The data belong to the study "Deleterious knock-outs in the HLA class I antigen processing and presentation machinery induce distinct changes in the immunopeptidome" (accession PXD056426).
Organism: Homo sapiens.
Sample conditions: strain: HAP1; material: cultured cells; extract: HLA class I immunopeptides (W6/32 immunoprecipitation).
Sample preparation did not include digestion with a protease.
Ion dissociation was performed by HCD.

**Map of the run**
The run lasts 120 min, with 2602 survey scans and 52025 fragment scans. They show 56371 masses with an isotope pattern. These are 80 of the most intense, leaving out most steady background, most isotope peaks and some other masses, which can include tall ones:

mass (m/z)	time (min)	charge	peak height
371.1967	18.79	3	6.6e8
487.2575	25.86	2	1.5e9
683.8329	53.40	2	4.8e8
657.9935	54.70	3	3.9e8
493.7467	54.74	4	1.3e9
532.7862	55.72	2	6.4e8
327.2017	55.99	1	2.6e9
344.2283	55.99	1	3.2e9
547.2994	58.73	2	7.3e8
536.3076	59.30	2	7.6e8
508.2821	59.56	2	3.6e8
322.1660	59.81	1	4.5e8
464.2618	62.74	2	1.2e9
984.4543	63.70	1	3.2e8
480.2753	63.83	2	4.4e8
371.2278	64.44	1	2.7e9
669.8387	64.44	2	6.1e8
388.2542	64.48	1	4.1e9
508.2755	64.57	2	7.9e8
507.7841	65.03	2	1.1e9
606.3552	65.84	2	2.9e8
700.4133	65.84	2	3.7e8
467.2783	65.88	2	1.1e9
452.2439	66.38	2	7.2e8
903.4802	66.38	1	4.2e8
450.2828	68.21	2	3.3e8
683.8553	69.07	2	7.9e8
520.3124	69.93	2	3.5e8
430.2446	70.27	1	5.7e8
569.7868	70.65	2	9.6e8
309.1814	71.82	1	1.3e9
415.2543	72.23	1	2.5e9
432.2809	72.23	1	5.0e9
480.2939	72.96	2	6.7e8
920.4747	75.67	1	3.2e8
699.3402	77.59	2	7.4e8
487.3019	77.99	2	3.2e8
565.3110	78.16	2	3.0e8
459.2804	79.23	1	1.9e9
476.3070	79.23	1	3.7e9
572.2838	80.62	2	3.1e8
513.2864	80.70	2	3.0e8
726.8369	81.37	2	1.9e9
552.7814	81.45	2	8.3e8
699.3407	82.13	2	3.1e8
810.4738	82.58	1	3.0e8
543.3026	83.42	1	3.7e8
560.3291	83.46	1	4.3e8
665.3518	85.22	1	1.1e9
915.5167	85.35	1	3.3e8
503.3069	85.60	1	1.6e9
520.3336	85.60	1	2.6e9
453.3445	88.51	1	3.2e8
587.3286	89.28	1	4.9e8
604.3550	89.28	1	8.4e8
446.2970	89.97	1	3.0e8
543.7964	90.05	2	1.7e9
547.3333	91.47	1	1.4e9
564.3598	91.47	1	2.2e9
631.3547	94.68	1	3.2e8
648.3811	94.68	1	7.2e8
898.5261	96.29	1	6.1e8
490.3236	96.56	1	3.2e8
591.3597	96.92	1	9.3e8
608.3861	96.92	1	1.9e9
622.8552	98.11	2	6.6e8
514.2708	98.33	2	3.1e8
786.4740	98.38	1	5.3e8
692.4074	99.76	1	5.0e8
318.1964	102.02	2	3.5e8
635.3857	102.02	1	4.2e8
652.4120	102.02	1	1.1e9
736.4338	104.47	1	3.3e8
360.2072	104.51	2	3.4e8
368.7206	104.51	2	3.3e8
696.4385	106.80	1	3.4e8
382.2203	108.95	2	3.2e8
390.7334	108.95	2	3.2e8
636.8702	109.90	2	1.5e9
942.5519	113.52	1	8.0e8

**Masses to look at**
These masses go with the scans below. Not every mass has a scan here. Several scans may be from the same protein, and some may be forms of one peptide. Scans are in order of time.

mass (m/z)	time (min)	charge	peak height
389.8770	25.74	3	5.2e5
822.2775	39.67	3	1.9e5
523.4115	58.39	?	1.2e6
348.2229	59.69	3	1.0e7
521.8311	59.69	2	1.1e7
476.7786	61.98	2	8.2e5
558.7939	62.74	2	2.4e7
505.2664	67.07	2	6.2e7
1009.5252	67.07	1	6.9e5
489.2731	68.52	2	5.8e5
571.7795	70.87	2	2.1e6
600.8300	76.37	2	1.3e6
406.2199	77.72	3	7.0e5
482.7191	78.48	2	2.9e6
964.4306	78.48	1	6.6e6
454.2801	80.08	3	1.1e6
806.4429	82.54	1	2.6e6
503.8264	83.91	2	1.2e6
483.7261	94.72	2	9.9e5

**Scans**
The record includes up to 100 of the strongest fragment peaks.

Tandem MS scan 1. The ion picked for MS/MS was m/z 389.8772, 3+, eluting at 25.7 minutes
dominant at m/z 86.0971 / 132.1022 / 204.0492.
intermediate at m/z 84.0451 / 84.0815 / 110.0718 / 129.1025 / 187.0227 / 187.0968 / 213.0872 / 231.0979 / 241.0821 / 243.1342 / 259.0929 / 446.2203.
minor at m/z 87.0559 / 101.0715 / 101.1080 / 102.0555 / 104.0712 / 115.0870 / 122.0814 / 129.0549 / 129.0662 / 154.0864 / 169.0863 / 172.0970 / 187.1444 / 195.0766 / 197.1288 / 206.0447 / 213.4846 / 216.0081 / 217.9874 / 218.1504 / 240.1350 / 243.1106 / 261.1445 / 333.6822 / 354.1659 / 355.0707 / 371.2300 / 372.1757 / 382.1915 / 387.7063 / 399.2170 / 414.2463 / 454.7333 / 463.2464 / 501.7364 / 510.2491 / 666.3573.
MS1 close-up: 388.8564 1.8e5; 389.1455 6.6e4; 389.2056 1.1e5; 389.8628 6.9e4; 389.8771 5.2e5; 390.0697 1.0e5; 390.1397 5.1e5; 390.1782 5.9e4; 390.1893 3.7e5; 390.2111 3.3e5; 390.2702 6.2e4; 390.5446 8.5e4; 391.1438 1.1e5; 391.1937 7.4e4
Assignments: 132.1022 (y1) | 371.2300 (b3) | 666.3573 (b6) | 333.6822 (b6 2+) | 454.7333 (b8 2+) | 243.1342 (y2-NH3) | 240.1350 (b2-H2O) | 382.1915 (b7-NH3 2+) | 446.2203 (b8-NH3 2+) | 510.2491 (b9-NH3 2+) | 101.1080 (a1) | 84.0451 (immonium E-H2O) | 84.0815 (immonium K-NH3) | 86.0971 (immonium L/I) | 87.0559 (immonium N) | 101.0715 (immonium Q) | 102.0555 (immonium E) | 110.0718 (immonium H)
Plausible peptides:
  KEISAHNQQL: 0.90

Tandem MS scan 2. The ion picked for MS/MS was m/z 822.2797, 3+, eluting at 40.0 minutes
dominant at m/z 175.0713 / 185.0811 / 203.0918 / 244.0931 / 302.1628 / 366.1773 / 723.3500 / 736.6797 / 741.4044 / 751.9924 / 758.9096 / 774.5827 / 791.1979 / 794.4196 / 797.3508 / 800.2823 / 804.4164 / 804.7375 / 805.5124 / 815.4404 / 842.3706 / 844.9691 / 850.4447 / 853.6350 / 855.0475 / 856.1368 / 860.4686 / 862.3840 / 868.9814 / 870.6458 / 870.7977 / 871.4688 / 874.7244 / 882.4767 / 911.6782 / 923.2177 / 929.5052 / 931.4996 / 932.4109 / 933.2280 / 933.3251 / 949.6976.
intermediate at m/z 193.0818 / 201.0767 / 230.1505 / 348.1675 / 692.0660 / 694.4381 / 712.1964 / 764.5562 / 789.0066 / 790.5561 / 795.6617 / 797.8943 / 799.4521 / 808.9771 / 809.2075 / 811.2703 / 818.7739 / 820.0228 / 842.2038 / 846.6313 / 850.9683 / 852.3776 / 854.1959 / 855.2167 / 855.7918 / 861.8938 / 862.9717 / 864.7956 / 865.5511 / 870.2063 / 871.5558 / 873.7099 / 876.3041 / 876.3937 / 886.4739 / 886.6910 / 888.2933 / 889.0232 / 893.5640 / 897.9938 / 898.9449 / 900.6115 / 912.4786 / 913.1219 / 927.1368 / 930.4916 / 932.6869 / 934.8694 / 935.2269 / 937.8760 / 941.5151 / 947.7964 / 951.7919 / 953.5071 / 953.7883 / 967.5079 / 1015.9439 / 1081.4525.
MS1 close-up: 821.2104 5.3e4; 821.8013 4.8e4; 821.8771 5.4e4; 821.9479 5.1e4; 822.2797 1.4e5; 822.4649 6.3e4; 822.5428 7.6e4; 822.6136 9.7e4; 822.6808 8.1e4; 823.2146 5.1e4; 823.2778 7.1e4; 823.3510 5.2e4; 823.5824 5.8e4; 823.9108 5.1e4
Assignments: none made
Plausible peptides: unassigned

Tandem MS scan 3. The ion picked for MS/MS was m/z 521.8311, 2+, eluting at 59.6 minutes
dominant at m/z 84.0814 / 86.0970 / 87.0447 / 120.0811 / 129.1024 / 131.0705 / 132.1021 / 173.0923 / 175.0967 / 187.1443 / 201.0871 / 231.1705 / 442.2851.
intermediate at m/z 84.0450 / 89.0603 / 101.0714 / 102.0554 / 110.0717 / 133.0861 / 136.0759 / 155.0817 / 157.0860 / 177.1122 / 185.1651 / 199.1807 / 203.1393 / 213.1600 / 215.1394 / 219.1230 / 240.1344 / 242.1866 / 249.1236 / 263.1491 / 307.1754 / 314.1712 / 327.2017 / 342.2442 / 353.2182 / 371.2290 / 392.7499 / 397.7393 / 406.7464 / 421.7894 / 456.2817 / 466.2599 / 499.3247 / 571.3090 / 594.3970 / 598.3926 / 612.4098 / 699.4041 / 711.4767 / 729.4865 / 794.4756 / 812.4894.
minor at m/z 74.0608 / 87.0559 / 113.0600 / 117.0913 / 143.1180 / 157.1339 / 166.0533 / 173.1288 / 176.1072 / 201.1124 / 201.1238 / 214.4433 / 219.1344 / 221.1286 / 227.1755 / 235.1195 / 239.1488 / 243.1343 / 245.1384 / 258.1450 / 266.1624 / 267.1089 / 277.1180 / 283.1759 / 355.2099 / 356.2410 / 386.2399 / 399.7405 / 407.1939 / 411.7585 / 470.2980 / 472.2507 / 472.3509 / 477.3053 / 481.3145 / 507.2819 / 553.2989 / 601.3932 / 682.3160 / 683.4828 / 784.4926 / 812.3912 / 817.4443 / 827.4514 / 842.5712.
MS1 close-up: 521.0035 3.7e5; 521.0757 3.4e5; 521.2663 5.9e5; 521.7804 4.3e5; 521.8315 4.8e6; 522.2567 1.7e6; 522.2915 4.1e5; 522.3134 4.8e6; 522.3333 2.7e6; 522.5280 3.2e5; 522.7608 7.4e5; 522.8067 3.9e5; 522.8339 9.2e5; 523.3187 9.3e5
Assignments: 132.1021 (y1) | 231.1705 (y2) | 472.3509 (y4) | 601.3932 (y5) | 729.4865 (y6) | 842.5712 (y7) | 421.7894 (y7 2+) | 201.0871 (b2) | 314.1712 (b3) | 571.3090 (b5) | 699.4041 (b6) | 812.4894 (b7) | 406.7464 (b7 2+) | 456.2817 (b8 2+) | 213.1600 (y2-H2O) | 711.4767 (y6-H2O) | 356.2410 (y6-H2O 2+) | 477.3053 (y8-H2O 2+) | 553.2989 (b5-H2O) | 794.4756 (b7-H2O) | 397.7393 (b7-H2O 2+) | 173.0923 (a2) | 784.4926 (a7) | 353.2182 (int ELK-H2O) | 371.2290 (int ELK) | 386.2399 (int KEK) | 470.2980 (int EKIV) | 499.3247 (int LKEK) | 84.0450 (immonium E-H2O) | 84.0814 (immonium K-NH3) | 86.0970 (immonium L/I) | 102.0554 (immonium E)
Plausible peptides:
  AELKEKIVL: 0.99

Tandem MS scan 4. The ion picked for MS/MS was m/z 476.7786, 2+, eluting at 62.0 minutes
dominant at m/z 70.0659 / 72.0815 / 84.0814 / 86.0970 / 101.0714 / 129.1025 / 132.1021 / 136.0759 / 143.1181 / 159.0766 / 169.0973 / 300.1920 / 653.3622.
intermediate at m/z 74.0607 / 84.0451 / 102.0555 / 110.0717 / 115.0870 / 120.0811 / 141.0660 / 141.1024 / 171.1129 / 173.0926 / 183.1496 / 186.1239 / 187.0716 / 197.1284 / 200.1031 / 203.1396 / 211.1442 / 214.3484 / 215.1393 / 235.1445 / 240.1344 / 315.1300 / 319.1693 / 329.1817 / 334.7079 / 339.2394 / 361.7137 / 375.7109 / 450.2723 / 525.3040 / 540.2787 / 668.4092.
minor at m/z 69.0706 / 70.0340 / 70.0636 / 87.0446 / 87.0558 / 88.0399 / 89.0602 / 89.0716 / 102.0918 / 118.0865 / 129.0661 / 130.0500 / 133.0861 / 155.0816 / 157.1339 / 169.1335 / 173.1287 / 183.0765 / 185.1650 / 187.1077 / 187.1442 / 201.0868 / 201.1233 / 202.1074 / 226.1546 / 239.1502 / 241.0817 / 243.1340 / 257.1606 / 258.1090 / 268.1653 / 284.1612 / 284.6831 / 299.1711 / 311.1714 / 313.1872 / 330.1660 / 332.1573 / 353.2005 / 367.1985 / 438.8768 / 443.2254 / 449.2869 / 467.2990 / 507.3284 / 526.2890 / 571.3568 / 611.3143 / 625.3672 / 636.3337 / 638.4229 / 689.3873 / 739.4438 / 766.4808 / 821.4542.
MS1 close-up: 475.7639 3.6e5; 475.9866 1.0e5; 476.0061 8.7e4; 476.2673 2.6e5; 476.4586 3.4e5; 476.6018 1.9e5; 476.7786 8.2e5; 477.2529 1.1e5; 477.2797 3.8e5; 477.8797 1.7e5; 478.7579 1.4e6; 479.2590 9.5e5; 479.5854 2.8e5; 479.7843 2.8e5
Assignments: 132.1021 (y1) | 203.1396 (y2) | 300.1920 (y3) | 638.4229 (y6) | 766.4808 (y7) | 187.0716 (b2) | 315.1300 (b3) | 443.2254 (b4) | 540.2787 (b5) | 653.3622 (b6) | 375.7109 (b7 2+) | 821.4542 (b8) | 636.3337 (b6-NH3) | 367.1985 (b7-NH3 2+) | 159.0766 (a2) | 625.3672 (a6) | 339.2394 (int KPI) | 467.2990 (int QKPI) | 70.0659 (immonium P) | 84.0451 (immonium E-H2O) | 84.0814 (immonium K-NH3) | 86.0970 (immonium L/I) | 101.0714 (immonium Q) | 102.0555 (immonium E)
Plausible peptides:
  GEQKPIPAL: 0.99

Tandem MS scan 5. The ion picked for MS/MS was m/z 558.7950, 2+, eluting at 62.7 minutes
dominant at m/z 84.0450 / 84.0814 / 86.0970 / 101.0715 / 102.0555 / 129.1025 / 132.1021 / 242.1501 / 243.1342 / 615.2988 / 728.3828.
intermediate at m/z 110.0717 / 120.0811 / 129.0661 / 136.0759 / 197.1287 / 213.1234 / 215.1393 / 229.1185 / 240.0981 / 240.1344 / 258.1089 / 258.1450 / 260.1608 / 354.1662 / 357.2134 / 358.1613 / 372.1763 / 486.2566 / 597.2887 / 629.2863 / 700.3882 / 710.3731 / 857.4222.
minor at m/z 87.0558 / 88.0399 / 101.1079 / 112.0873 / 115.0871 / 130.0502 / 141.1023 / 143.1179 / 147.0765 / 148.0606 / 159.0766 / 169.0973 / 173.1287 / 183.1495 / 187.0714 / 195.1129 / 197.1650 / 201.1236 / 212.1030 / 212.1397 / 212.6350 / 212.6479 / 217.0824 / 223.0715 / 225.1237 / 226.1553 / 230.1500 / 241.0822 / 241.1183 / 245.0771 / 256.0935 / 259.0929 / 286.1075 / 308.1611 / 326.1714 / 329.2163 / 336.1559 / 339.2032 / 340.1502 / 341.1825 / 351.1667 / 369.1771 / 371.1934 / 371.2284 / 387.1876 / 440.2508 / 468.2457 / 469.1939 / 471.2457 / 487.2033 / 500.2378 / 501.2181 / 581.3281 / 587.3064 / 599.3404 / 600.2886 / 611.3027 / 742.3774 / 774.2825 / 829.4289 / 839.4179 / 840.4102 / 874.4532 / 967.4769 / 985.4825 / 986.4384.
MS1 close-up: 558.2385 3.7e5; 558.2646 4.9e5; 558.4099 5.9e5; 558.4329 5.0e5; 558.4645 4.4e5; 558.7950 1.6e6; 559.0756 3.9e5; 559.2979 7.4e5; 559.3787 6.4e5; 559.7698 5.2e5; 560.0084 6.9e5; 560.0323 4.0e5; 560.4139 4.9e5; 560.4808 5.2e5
Assignments: 132.1021 (y1) | 260.1608 (y2) | 258.1450 (b2) | 357.2134 (b3) | 486.2566 (b4) | 615.2988 (b5) | 728.3828 (b6) | 857.4222 (b7) | 985.4825 (b8) | 242.1501 (y2-H2O) | 243.1342 (y2-NH3) | 371.1934 (y3-H2O) | 372.1763 (y3-NH3) | 240.1344 (b2-H2O) | 241.1183 (b2-NH3) | 339.2032 (b3-H2O) | 468.2457 (b4-H2O) | 597.2887 (b5-H2O) | 710.3731 (b6-H2O) | 839.4179 (b7-H2O) | 967.4769 (b8-H2O) | 101.1079 (a1) | 230.1500 (a2) | 329.2163 (a3) | 587.3064 (a5) | 700.3882 (a6) | 829.4289 (a7) | 201.1236 (int EV-CO) | 229.1185 (int EV) | 240.0981 (int EQ-H2O) | 241.0822 (int EE-H2O) | 258.1089 (int EQ) | 259.0929 (int EE) | 340.1502 (int EVE-H2O) | 358.1613 (int EVE) | 471.2457 (int VEEL) | 487.2033 (int EVEE) | 500.2378 (int ELEQ) | 501.2181 (int EELE) | 84.0450 (immonium E-H2O) | 84.0814 (immonium K-NH3) | 86.0970 (immonium L/I) | 101.0715 (immonium Q) | 102.0555 (immonium E)
Plausible peptides:
  KEVEELEQL: 0.90

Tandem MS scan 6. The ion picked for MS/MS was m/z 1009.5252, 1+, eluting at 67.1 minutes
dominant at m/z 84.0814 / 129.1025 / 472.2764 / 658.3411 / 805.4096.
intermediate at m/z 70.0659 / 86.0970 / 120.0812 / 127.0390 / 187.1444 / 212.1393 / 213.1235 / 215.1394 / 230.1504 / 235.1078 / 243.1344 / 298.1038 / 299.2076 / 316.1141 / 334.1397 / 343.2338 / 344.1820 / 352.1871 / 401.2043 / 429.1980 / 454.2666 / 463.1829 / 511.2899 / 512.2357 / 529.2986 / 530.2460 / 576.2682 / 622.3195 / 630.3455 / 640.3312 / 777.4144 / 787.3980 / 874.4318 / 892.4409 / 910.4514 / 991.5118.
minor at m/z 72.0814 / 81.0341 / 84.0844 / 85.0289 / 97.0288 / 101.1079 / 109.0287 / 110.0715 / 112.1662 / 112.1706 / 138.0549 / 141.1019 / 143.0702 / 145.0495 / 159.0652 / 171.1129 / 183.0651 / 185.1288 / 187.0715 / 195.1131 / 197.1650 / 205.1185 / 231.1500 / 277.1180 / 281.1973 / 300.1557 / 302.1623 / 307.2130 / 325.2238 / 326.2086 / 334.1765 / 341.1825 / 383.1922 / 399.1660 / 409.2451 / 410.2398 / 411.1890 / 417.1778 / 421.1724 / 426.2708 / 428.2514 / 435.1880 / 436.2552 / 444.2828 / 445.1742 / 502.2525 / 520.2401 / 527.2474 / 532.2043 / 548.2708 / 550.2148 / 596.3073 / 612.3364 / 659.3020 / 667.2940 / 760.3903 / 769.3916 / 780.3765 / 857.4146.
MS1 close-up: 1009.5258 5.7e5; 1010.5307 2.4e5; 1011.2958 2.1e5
Assignments: 205.1185 (y2) | 352.1871 (y3) | 667.2940 (y6) | 780.3765 (y7) | 230.1504 (b2) | 343.2338 (b3) | 472.2764 (b4) | 529.2986 (b5) | 658.3411 (b6) | 805.4096 (b7) | 892.4409 (b8) | 334.1765 (y3-H2O) | 520.2401 (y5-H2O) | 454.2666 (b4-H2O) | 511.2899 (b5-H2O) | 640.3312 (b6-H2O) | 787.3980 (b7-H2O) | 874.4318 (b8-H2O) | 101.1079 (a1) | 444.2828 (a4) | 630.3455 (a6) | 777.4144 (a7) | 991.5118 (parent-H2O) | 298.1038 (int EGE-H2O) | 300.1557 (int LEG) | 316.1141 (int EGE) | 334.1397 (int GEF) | 344.1820 (int TLE) | 401.2043 (int TLEG) | 421.1724 (int GEFS) | 429.1980 (int LEGE) | 463.1829 (int EGEF) | 72.0814 (immonium V) | 84.0814 (immonium K-NH3) | 86.0970 (immonium L/I) | 120.0812 (immonium F)
Plausible peptides:
  KTLEGEFSV: 0.99

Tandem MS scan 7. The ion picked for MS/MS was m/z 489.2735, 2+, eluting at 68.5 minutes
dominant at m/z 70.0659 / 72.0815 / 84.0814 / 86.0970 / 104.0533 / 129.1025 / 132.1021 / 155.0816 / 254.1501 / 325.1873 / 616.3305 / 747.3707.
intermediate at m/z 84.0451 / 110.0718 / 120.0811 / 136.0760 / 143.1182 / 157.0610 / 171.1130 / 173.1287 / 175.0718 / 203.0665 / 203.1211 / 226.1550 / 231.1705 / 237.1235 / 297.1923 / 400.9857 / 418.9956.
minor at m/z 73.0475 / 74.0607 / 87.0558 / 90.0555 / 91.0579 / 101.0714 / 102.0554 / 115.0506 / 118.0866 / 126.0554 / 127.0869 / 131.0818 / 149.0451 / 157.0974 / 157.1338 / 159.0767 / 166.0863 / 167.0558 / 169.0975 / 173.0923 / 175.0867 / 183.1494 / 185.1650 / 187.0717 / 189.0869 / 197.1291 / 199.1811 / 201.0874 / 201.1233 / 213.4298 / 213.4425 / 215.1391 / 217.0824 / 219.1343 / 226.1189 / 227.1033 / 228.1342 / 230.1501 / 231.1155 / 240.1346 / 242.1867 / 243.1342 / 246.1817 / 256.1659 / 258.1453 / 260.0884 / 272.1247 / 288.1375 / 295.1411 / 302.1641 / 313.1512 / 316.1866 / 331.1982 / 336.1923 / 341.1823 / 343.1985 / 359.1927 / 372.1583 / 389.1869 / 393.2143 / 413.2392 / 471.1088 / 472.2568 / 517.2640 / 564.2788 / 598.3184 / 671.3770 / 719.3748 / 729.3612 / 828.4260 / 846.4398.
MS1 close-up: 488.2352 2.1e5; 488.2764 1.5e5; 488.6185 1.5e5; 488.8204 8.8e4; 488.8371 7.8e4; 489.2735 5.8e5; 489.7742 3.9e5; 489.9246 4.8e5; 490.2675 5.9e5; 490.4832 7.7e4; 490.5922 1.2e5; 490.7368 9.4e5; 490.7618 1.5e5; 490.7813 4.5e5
Assignments: 132.1021 (y1) | 231.1705 (y2) | 258.1453 (b2) | 359.1927 (b3) | 517.2640 (b5) | 616.3305 (b6) | 747.3707 (b7) | 846.4398 (b8) | 240.1346 (b2-H2O) | 341.1823 (b3-H2O) | 598.3184 (b6-H2O) | 729.3612 (b7-H2O) | 828.4260 (b8-H2O) | 230.1501 (a2) | 331.1982 (a3) | 719.3748 (a7) | 129.1025 (int GV-CO) | 131.0818 (int TG-CO) | 157.0974 (int GV) | 159.0767 (int TG) | 203.1211 (int VM-CO) | 231.1155 (int VM) | 288.1375 (int GVM) | 389.1869 (int TGVM) | 72.0815 (immonium V) | 74.0607 (immonium T) | 84.0451 (immonium E-H2O) | 84.0814 (immonium K-NH3) | 86.0970 (immonium L/I) | 102.0554 (immonium E) | 104.0533 (immonium M)
Plausible peptides:
  KETTGVMVL: 0.99

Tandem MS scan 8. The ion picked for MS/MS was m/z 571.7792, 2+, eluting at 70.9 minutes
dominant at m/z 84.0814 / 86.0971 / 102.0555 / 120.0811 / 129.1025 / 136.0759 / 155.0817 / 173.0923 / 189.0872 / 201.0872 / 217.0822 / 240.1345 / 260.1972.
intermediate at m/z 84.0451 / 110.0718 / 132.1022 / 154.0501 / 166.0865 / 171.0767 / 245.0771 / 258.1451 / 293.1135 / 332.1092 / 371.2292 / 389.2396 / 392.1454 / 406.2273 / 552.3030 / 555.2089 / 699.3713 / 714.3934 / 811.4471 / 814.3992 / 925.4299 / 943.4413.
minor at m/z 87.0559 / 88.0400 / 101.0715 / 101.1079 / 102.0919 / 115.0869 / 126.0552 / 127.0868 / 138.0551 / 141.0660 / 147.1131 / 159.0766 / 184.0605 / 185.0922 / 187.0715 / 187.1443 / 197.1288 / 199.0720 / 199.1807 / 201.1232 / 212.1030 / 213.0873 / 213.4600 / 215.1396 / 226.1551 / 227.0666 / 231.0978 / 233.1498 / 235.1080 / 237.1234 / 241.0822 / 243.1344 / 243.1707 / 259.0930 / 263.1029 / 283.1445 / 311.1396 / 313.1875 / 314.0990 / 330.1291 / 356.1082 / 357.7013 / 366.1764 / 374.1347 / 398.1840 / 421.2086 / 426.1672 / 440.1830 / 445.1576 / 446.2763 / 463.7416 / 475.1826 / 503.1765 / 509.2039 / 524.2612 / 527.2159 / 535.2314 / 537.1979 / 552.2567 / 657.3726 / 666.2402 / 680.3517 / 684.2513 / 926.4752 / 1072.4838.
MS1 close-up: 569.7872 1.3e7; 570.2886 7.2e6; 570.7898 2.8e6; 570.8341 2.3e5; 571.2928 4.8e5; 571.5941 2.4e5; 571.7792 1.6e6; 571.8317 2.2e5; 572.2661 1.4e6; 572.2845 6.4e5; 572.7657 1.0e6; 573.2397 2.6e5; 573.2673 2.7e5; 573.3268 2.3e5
Assignments: 132.1022 (y1) | 260.1972 (y2) | 446.2763 (y3) | 657.3726 (y5) | 714.3934 (y6) | 357.7013 (y6 2+) | 811.4471 (y7) | 406.2273 (y7 2+) | 926.4752 (y8) | 463.7416 (y8 2+) | 217.0822 (b2) | 332.1092 (b3) | 243.1707 (y2-NH3) | 199.0720 (b2-H2O) | 314.0990 (b3-H2O) | 189.0872 (a2) | 366.1764 (int PGPN) | 398.1840 (int PNW) | 552.2567 (int PGPNW) | 680.3517 (int PGPNWK) | 84.0451 (immonium E-H2O) | 84.0814 (immonium K-NH3) | 86.0971 (immonium L/I) | 87.0559 (immonium N) | 88.0400 (immonium D) | 101.1079 (immonium K) | 102.0555 (immonium E)
Plausible peptides:
  SEDPGPNWKL: 0.99
Likely also present: AEEDFYEKL (2+, m/z 572.27): 201.0872 (b2) | 330.1291 (b3) | 389.2396 (y3) | 445.1576 (b4) | 552.3030 (y4) | 699.3713 (y5) | 814.3992 (y6) | 943.4413 (y7) | 1072.4838 (y8)

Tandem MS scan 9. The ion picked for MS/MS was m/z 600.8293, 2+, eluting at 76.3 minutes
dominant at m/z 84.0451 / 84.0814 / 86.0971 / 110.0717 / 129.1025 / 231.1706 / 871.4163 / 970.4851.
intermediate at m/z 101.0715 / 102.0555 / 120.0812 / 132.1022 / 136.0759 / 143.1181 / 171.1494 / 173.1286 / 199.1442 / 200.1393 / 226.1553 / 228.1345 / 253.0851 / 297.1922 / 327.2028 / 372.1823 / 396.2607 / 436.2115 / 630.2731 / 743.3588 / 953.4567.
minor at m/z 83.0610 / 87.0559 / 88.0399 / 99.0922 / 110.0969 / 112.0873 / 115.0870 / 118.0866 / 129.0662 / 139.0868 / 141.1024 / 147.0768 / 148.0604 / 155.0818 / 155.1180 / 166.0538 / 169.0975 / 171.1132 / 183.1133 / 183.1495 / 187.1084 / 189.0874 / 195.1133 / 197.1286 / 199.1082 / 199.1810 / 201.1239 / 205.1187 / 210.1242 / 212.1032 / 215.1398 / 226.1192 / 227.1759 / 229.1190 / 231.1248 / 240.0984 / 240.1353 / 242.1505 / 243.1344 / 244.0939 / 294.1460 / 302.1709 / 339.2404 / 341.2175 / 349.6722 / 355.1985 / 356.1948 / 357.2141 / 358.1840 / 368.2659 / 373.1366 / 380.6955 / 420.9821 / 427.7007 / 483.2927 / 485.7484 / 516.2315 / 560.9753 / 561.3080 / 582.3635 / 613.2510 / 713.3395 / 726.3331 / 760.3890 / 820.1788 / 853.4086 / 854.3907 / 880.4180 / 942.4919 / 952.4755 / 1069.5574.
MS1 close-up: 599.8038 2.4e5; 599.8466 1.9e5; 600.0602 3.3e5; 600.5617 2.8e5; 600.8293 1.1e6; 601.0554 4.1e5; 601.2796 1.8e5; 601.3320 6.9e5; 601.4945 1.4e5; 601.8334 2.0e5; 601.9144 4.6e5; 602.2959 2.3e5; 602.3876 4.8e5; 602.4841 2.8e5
Assignments: 132.1022 (y1) | 231.1706 (y2) | 516.2315 (b4) | 630.2731 (b5) | 743.3588 (b6) | 372.1823 (b6 2+) | 871.4163 (b7) | 436.2115 (b7 2+) | 970.4851 (b8) | 485.7484 (b8 2+) | 1069.5574 (b9) | 240.1353 (b2-H2O) | 613.2510 (b5-NH3) | 726.3331 (b6-NH3) | 853.4086 (b7-H2O) | 854.3907 (b7-NH3) | 427.7007 (b7-NH3 2+) | 952.4755 (b8-H2O) | 953.4567 (b8-NH3) | 942.4919 (a8) | 327.2028 (int QVV) | 341.2175 (int LQV) | 356.1948 (int NLQ) | 373.1366 (int EEN) | 84.0451 (immonium E-H2O) | 84.0814 (immonium K-NH3) | 86.0971 (immonium L/I) | 87.0559 (immonium N) | 101.0715 (immonium Q) | 102.0555 (immonium E)
Plausible peptides:
  KEEENLQVVL: 0.99

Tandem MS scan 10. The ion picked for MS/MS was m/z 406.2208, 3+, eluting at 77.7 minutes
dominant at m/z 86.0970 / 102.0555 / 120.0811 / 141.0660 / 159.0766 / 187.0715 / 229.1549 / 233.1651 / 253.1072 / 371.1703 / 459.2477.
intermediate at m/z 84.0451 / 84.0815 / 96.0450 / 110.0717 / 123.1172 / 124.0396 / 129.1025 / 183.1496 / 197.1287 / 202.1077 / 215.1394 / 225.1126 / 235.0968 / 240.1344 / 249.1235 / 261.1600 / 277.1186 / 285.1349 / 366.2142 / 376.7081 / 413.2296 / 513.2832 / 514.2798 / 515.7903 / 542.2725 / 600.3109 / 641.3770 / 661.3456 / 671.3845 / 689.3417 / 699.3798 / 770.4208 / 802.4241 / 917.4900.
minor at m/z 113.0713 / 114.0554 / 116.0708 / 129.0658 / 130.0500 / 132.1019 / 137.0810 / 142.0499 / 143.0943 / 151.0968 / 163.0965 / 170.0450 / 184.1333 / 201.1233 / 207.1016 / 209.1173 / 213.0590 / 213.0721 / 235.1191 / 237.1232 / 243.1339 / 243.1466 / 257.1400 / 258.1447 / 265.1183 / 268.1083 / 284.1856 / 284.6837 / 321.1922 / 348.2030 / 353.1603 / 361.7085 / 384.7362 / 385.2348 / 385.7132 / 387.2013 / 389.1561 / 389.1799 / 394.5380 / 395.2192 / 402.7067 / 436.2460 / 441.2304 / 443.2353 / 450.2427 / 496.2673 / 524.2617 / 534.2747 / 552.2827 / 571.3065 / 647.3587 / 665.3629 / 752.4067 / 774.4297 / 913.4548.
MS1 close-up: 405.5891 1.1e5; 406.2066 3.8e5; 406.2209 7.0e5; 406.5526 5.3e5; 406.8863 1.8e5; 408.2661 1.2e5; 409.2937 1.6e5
Assignments: 132.1019 (y1) | 229.1549 (y2) | 366.2142 (y3) | 513.2832 (y4) | 641.3770 (y5) | 321.1922 (y5 2+) | 770.4208 (y6) | 385.7132 (y6 2+) | 917.4900 (y7) | 459.2477 (y7 2+) | 515.7903 (y8 2+) | 187.0715 (b2) | 348.2030 (y3-H2O) | 752.4067 (y6-H2O) | 376.7081 (y6-H2O 2+) | 450.2427 (y7-H2O 2+) | 571.3065 (y9-H2O 2+) | 534.2747 (b9-H2O 2+) | 159.0766 (a2) | 215.1394 (int EI-CO) | 233.1651 (int IF-CO) | 235.1191 (int HP) | 240.1344 (int EK-H2O) | 243.1339 (int EI) | 249.1235 (int FE-CO) | 257.1400 (int FH-CO) | 258.1447 (int EK) | 261.1600 (int IF) | 277.1186 (int FE) | 285.1349 (int FH) | 413.2296 (int KFH) | 542.2725 (int EKFH) | 552.2827 (int FEKF) | 84.0451 (immonium E-H2O) | 84.0815 (immonium K-NH3) | 86.0970 (immonium L/I) | 102.0555 (immonium E) | 110.0717 (immonium H) | 120.0811 (immonium F)
Plausible peptides:
  GEIFEKFHPI: 0.99

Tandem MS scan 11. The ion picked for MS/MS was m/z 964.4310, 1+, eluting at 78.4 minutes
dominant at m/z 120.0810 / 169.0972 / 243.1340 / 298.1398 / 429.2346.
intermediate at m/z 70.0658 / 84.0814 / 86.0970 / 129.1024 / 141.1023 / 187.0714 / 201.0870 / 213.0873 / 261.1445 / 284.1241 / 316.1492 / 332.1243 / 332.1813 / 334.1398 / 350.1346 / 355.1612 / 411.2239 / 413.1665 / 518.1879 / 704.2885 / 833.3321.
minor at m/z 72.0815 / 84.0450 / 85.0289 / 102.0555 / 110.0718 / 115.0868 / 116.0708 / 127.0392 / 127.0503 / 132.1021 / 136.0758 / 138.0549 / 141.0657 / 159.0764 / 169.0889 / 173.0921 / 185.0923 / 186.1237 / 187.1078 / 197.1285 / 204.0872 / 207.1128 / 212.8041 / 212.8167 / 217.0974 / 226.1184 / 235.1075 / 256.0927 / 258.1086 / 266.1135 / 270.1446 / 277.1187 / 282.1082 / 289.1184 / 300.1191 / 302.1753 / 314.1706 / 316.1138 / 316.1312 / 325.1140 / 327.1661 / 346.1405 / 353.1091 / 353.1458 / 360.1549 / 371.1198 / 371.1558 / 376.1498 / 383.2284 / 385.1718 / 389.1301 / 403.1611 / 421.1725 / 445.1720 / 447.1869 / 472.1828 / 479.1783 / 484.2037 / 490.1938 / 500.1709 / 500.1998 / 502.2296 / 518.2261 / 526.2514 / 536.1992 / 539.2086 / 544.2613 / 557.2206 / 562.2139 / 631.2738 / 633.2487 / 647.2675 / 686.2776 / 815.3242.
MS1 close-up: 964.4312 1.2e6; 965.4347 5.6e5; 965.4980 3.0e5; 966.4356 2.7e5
Assignments: 132.1021 (y1) | 261.1445 (y2) | 332.1813 (y3) | 429.2346 (y4) | 544.2613 (y5) | 187.0714 (b2) | 334.1398 (b3) | 421.1725 (b4) | 536.1992 (b5) | 633.2487 (b6) | 704.2885 (b7) | 833.3321 (b8) | 243.1340 (y2-H2O) | 314.1706 (y3-H2O) | 411.2239 (y4-H2O) | 526.2514 (y5-H2O) | 403.1611 (b4-H2O) | 518.1879 (b5-H2O) | 686.2776 (b7-H2O) | 815.3242 (b8-H2O) | 159.0764 (a2) | 141.1023 (int PA-CO) | 169.0972 (int PA) | 173.0921 (int AE-CO) | 185.0923 (int DP-CO) | 201.0870 (int AE) | 207.1128 (int FS-CO) | 213.0873 (int DP) | 217.0974 (int FS-H2O) | 235.1075 (int FS) | 277.1187 (int EF) | 282.1082 (int SDP-H2O) | 284.1241 (int DPA) | 298.1398 (int PAE) | 300.1191 (int SDP) | 332.1243 (int FSD-H2O) | 350.1346 (int FSD) | 371.1558 (int SDPA) | 413.1665 (int DPAE) | 447.1869 (int FSDP) | 479.1783 (int EFSD) | 70.0658 (immonium P) | 84.0450 (immonium E-H2O) | 86.0970 (immonium L/I) | 102.0555 (immonium E) | 120.0810 (immonium F)
Plausible peptides:
  GEFSDPAEL: 0.99

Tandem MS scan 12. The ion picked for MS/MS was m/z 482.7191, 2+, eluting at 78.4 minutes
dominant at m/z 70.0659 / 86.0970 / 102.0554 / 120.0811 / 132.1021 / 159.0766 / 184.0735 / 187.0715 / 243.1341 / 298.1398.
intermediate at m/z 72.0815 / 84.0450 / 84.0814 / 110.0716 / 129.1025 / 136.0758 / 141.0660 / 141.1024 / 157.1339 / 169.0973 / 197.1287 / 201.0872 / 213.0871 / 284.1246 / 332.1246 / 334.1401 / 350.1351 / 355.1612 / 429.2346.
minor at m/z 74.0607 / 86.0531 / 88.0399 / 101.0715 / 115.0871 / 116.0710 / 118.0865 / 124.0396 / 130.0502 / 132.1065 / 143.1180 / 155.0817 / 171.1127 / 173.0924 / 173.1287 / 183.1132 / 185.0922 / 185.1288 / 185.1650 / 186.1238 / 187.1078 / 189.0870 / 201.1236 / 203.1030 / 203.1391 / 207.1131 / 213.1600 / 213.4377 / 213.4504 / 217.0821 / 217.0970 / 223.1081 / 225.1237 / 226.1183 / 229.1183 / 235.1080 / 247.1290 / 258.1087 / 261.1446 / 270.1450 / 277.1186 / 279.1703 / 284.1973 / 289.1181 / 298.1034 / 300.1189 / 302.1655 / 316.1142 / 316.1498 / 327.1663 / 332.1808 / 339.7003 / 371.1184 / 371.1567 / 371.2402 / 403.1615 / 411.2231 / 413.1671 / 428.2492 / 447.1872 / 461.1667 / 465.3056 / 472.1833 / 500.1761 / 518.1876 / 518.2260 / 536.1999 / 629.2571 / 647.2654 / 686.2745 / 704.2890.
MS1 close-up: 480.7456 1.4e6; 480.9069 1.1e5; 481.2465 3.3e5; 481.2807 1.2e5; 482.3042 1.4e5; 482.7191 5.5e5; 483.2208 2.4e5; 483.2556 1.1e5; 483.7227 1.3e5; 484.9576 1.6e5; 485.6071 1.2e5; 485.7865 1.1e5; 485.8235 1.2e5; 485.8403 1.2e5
The same neutral mass as scan 11, in a different charge state and at about the same time. Recurring here: that scan's b2, b3, b5, b7, y1, y2, y3 and y4.
Assignments: 132.1021 (y1) | 261.1446 (y2) | 332.1808 (y3) | 429.2346 (y4) | 187.0715 (b2) | 334.1401 (b3) | 536.1999 (b5) | 704.2890 (b7) | 243.1341 (y2-H2O) | 411.2231 (y4-H2O) | 403.1615 (b4-H2O) | 518.1876 (b5-H2O) | 686.2745 (b7-H2O) | 159.0766 (a2) | 141.1024 (int PA-CO) | 169.0973 (int PA) | 173.0924 (int AE-CO) | 185.0922 (int DP-CO) | 201.0872 (int AE) | 207.1131 (int FS-CO) | 213.0871 (int DP) | 217.0970 (int FS-H2O) | 235.1080 (int FS) | 277.1186 (int EF) | 284.1246 (int DPA) | 298.1398 (int PAE) | 300.1189 (int SDP) | 332.1246 (int FSD-H2O) | 350.1351 (int FSD) | 371.1567 (int SDPA) | 413.1671 (int DPAE) | 447.1872 (int FSDP) | 70.0659 (immonium P) | 84.0450 (immonium E-H2O) | 86.0970 (immonium L/I) | 88.0399 (immonium D) | 102.0554 (immonium E) | 120.0811 (immonium F)
Plausible peptides:
  GEFSDPAEL: 0.99

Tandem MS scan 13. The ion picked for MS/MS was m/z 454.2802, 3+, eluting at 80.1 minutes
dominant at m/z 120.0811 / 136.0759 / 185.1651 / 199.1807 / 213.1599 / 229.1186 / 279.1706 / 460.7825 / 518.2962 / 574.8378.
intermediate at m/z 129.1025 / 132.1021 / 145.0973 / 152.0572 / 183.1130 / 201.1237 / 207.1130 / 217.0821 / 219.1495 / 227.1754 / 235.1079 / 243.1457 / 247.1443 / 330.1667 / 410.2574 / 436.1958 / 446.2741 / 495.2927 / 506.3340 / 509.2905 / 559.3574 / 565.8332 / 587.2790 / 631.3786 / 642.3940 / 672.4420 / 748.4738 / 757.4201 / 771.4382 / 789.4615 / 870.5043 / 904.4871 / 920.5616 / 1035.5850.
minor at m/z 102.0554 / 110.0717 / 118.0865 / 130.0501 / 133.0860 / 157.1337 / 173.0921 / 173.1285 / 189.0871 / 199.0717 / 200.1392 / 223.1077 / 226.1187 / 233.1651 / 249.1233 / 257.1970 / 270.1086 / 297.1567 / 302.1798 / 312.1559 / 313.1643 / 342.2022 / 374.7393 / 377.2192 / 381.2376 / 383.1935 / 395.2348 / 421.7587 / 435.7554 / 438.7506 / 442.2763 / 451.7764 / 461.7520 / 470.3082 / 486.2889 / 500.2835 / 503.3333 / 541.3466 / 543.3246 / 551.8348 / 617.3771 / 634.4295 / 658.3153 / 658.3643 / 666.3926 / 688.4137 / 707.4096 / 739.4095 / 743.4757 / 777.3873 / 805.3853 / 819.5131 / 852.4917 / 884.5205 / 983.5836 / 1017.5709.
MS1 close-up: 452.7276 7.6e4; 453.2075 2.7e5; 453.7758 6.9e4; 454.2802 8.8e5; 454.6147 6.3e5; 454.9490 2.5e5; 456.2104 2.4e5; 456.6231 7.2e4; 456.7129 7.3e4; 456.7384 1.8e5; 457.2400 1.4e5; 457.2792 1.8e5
Assignments: 132.1021 (y1) | 279.1706 (y2) | 506.3340 (y4) | 634.4295 (y5) | 748.4738 (y6) | 374.7393 (y6 2+) | 819.5131 (y7) | 410.2574 (y7 2+) | 920.5616 (y8) | 460.7825 (y8 2+) | 1035.5850 (y9) | 518.2962 (y9 2+) | 574.8378 (y10 2+) | 631.3786 (y11 2+) | 213.1599 (b2) | 983.5836 (b9) | 451.7764 (y8-H2O 2+) | 1017.5709 (y9-H2O) | 509.2905 (y9-H2O 2+) | 565.8332 (y10-H2O 2+) | 185.1651 (a2) | 145.0973 (int TA-CO) | 173.0921 (int TA) | 189.0871 (int DT-CO) | 199.0717 (int DT-H2O) | 199.1807 (int LL-CO) | 201.1237 (int LD-CO) | 217.0821 (int DT) | 219.1495 (int VF-CO) | 227.1754 (int LL) | 229.1186 (int LD) | 243.1457 (int NK) | 247.1443 (int VF) | 257.1970 (int KK) | 312.1559 (int LDT-H2O) | 330.1667 (int LDT) | 342.2022 (int LLD) | 442.2763 (int ANKK) | 470.3082 (int NKKV) | 503.3333 (int KKVF) | 120.0811 (immonium F)
Plausible peptides:
  VLLDTANKKVFL: 0.99

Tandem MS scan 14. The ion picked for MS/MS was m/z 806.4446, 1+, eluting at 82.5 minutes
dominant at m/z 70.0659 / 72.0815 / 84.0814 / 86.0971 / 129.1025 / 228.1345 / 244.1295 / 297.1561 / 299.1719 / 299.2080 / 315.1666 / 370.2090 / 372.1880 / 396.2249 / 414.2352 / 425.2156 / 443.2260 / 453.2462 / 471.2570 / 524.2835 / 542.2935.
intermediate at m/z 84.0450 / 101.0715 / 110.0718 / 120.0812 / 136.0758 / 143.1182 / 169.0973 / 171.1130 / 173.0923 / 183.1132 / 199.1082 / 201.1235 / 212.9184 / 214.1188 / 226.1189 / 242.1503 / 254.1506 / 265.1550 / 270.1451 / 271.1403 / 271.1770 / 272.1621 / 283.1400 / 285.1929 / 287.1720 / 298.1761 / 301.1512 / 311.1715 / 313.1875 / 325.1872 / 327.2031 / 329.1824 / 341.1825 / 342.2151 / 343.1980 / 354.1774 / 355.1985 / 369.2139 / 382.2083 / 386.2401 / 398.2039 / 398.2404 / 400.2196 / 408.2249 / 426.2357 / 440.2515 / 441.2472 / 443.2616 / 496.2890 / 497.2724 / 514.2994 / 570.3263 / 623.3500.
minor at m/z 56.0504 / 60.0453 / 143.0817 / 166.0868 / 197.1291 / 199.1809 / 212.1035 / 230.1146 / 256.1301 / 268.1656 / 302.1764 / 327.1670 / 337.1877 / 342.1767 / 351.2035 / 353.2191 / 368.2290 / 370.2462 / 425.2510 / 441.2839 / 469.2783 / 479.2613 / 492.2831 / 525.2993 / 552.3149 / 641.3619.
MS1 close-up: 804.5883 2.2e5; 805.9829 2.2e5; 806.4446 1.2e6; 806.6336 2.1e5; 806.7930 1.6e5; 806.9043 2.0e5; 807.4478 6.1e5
Assignments: 166.0868 (y1) | 265.1550 (y2) | 492.2831 (y5) | 173.0923 (b2) | 244.1295 (b3) | 315.1666 (b4) | 414.2352 (b5) | 471.2570 (b6) | 542.2935 (b7) | 641.3619 (b8) | 297.1561 (b4-H2O) | 396.2249 (b5-H2O) | 453.2462 (b6-H2O) | 524.2835 (b7-H2O) | 623.3500 (b8-H2O) | 287.1720 (a4) | 386.2401 (a5) | 443.2616 (a6) | 514.2994 (a7) | 214.1188 (int AAA) | 228.1345 (int AVG) | 242.1503 (int AAV) | 299.1719 (int AAVG) | 313.1875 (int AAAV) | 327.2031 (int VGAV) | 72.0815 (immonium V) | 120.0812 (immonium F)
Plausible peptides:
  TAAAVGAVF: 0.95

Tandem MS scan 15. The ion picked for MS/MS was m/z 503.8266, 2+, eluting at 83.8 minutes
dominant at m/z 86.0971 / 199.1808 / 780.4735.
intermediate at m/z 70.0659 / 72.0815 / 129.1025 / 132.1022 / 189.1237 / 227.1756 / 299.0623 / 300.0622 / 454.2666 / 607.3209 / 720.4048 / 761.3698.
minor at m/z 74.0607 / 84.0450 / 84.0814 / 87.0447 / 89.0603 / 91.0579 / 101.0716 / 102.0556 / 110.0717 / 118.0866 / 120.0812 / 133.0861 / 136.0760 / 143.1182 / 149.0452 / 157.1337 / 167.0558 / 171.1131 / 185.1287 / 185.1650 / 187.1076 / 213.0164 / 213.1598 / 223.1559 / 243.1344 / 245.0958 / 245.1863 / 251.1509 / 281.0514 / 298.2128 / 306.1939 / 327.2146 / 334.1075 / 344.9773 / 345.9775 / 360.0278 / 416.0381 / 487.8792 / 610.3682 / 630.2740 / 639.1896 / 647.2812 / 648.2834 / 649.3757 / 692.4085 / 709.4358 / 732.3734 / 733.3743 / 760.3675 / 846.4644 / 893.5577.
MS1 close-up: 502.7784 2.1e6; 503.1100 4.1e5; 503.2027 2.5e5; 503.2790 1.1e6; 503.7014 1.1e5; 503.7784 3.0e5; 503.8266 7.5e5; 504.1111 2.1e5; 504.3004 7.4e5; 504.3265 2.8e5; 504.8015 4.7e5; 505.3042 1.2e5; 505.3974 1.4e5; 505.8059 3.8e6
Assignments: 132.1022 (y1) | 454.2666 (y4) | 610.3682 (y5) | 709.4358 (y6) | 780.4735 (y7) | 893.5577 (y8) | 227.1756 (b2) | 298.2128 (b3) | 243.1344 (y2-NH3) | 692.4085 (y6-NH3) | 199.1808 (a2) | 143.1182 (int AV-CO) | 157.1337 (int LA-CO) | 171.1131 (int AV) | 185.1287 (int LA) | 327.2146 (int AVR) | 70.0659 (immonium P) | 72.0815 (immonium V) | 84.0450 (immonium Q-NH3) | 86.0971 (immonium L/I) | 101.0716 (immonium Q)
Plausible peptides:
  ILAVRPPQI: 0.99

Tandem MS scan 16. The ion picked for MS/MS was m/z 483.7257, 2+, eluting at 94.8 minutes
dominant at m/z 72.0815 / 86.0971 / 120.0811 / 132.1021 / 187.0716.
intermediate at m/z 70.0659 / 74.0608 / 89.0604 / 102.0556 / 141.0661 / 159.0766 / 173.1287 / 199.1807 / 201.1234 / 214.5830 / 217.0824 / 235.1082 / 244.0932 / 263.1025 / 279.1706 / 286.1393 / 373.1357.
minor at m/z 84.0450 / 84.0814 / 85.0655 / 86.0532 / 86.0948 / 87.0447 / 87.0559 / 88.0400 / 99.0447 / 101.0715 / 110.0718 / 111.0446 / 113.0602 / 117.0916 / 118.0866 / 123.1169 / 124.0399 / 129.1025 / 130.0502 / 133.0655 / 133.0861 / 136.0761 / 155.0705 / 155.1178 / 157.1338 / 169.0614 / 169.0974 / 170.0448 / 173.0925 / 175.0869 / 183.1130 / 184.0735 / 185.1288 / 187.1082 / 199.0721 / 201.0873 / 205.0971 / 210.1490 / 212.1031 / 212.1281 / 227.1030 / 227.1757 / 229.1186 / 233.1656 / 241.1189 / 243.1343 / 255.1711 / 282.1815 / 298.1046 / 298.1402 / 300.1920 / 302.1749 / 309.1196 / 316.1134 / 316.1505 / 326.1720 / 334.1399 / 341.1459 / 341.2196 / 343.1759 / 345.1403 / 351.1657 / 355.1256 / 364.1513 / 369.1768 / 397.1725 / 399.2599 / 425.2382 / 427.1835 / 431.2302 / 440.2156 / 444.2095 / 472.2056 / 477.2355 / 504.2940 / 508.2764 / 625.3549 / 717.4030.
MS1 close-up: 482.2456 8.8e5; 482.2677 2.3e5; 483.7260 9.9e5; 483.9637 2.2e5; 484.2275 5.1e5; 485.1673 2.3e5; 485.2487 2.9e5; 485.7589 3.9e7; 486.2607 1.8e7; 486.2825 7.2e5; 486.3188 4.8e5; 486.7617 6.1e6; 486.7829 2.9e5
Assignments: 132.1021 (y1) | 279.1706 (y2) | 187.0716 (b2) | 244.0932 (b3) | 373.1357 (b4) | 472.2056 (b5) | 477.2355 (y4-H2O) | 169.0614 (b2-H2O) | 355.1256 (b4-H2O) | 159.0766 (a2) | 345.1403 (a4) | 444.2095 (a5) | 173.1287 (int VT-CO) | 183.1130 (int VT-H2O) | 199.0721 (int TD-H2O) | 201.1234 (int VT) | 217.0824 (int TD) | 229.1186 (int EV) | 235.1082 (int DF-CO) | 263.1025 (int DF) | 286.1393 (int GEV) | 298.1046 (int EGE-H2O) | 298.1402 (int VTD-H2O) | 316.1134 (int EGE) | 316.1505 (int VTD) | 364.1513 (int TDF) | 72.0815 (immonium V) | 74.0608 (immonium T) | 84.0450 (immonium E-H2O) | 86.0971 (immonium L/I) | 88.0400 (immonium D) | 102.0556 (immonium E) | 120.0811 (immonium F)
Plausible peptides:
  GEGEVTDFL: 0.99

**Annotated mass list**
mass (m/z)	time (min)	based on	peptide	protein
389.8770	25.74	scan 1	KEISAHNQQL	DOT1L
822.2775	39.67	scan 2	unlabelled	-
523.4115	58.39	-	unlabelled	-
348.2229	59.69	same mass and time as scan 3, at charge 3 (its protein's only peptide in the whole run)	AELKEKIVL	OIP5 (rests on one peptide)
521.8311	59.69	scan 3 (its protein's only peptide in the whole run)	AELKEKIVL	OIP5 (rests on one peptide)
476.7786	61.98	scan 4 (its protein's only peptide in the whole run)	GEQKPIPAL	SCYL3 (rests on one peptide)
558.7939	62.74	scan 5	KEVEELEQL	-
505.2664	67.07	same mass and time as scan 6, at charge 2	KTLEGEFSV	YY1 (or a close relative)
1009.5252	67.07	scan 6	KTLEGEFSV	YY1 (or a close relative)
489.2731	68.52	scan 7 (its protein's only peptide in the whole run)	KETTGVMVL	RPUSD4 (rests on one peptide)
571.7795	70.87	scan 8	SEDPGPNWKL	HOOK2
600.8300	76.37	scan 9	KEEENLQVVL	CNTRL
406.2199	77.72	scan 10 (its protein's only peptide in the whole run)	GEIFEKFHPI	NDUFC2 (rests on one peptide)
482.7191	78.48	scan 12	GEFSDPAEL	HOOK2
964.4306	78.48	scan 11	GEFSDPAEL	HOOK2
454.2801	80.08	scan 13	VLLDTANKKVFL	ASNS
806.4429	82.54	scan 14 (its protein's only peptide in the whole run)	TAAAVGAVF	NDUFA11 (rests on one peptide)
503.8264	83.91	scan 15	ILAVRPPQI	CHAF1A
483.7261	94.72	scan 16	GEGEVTDFL	SUPT6H

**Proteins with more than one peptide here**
- Scans 8, 11 and 12: 2 peptides of Protein Hook homolog 2 (HOOK2, Q96ED9). These scans cover residues 58-67 and 103-111 of its 719 residues.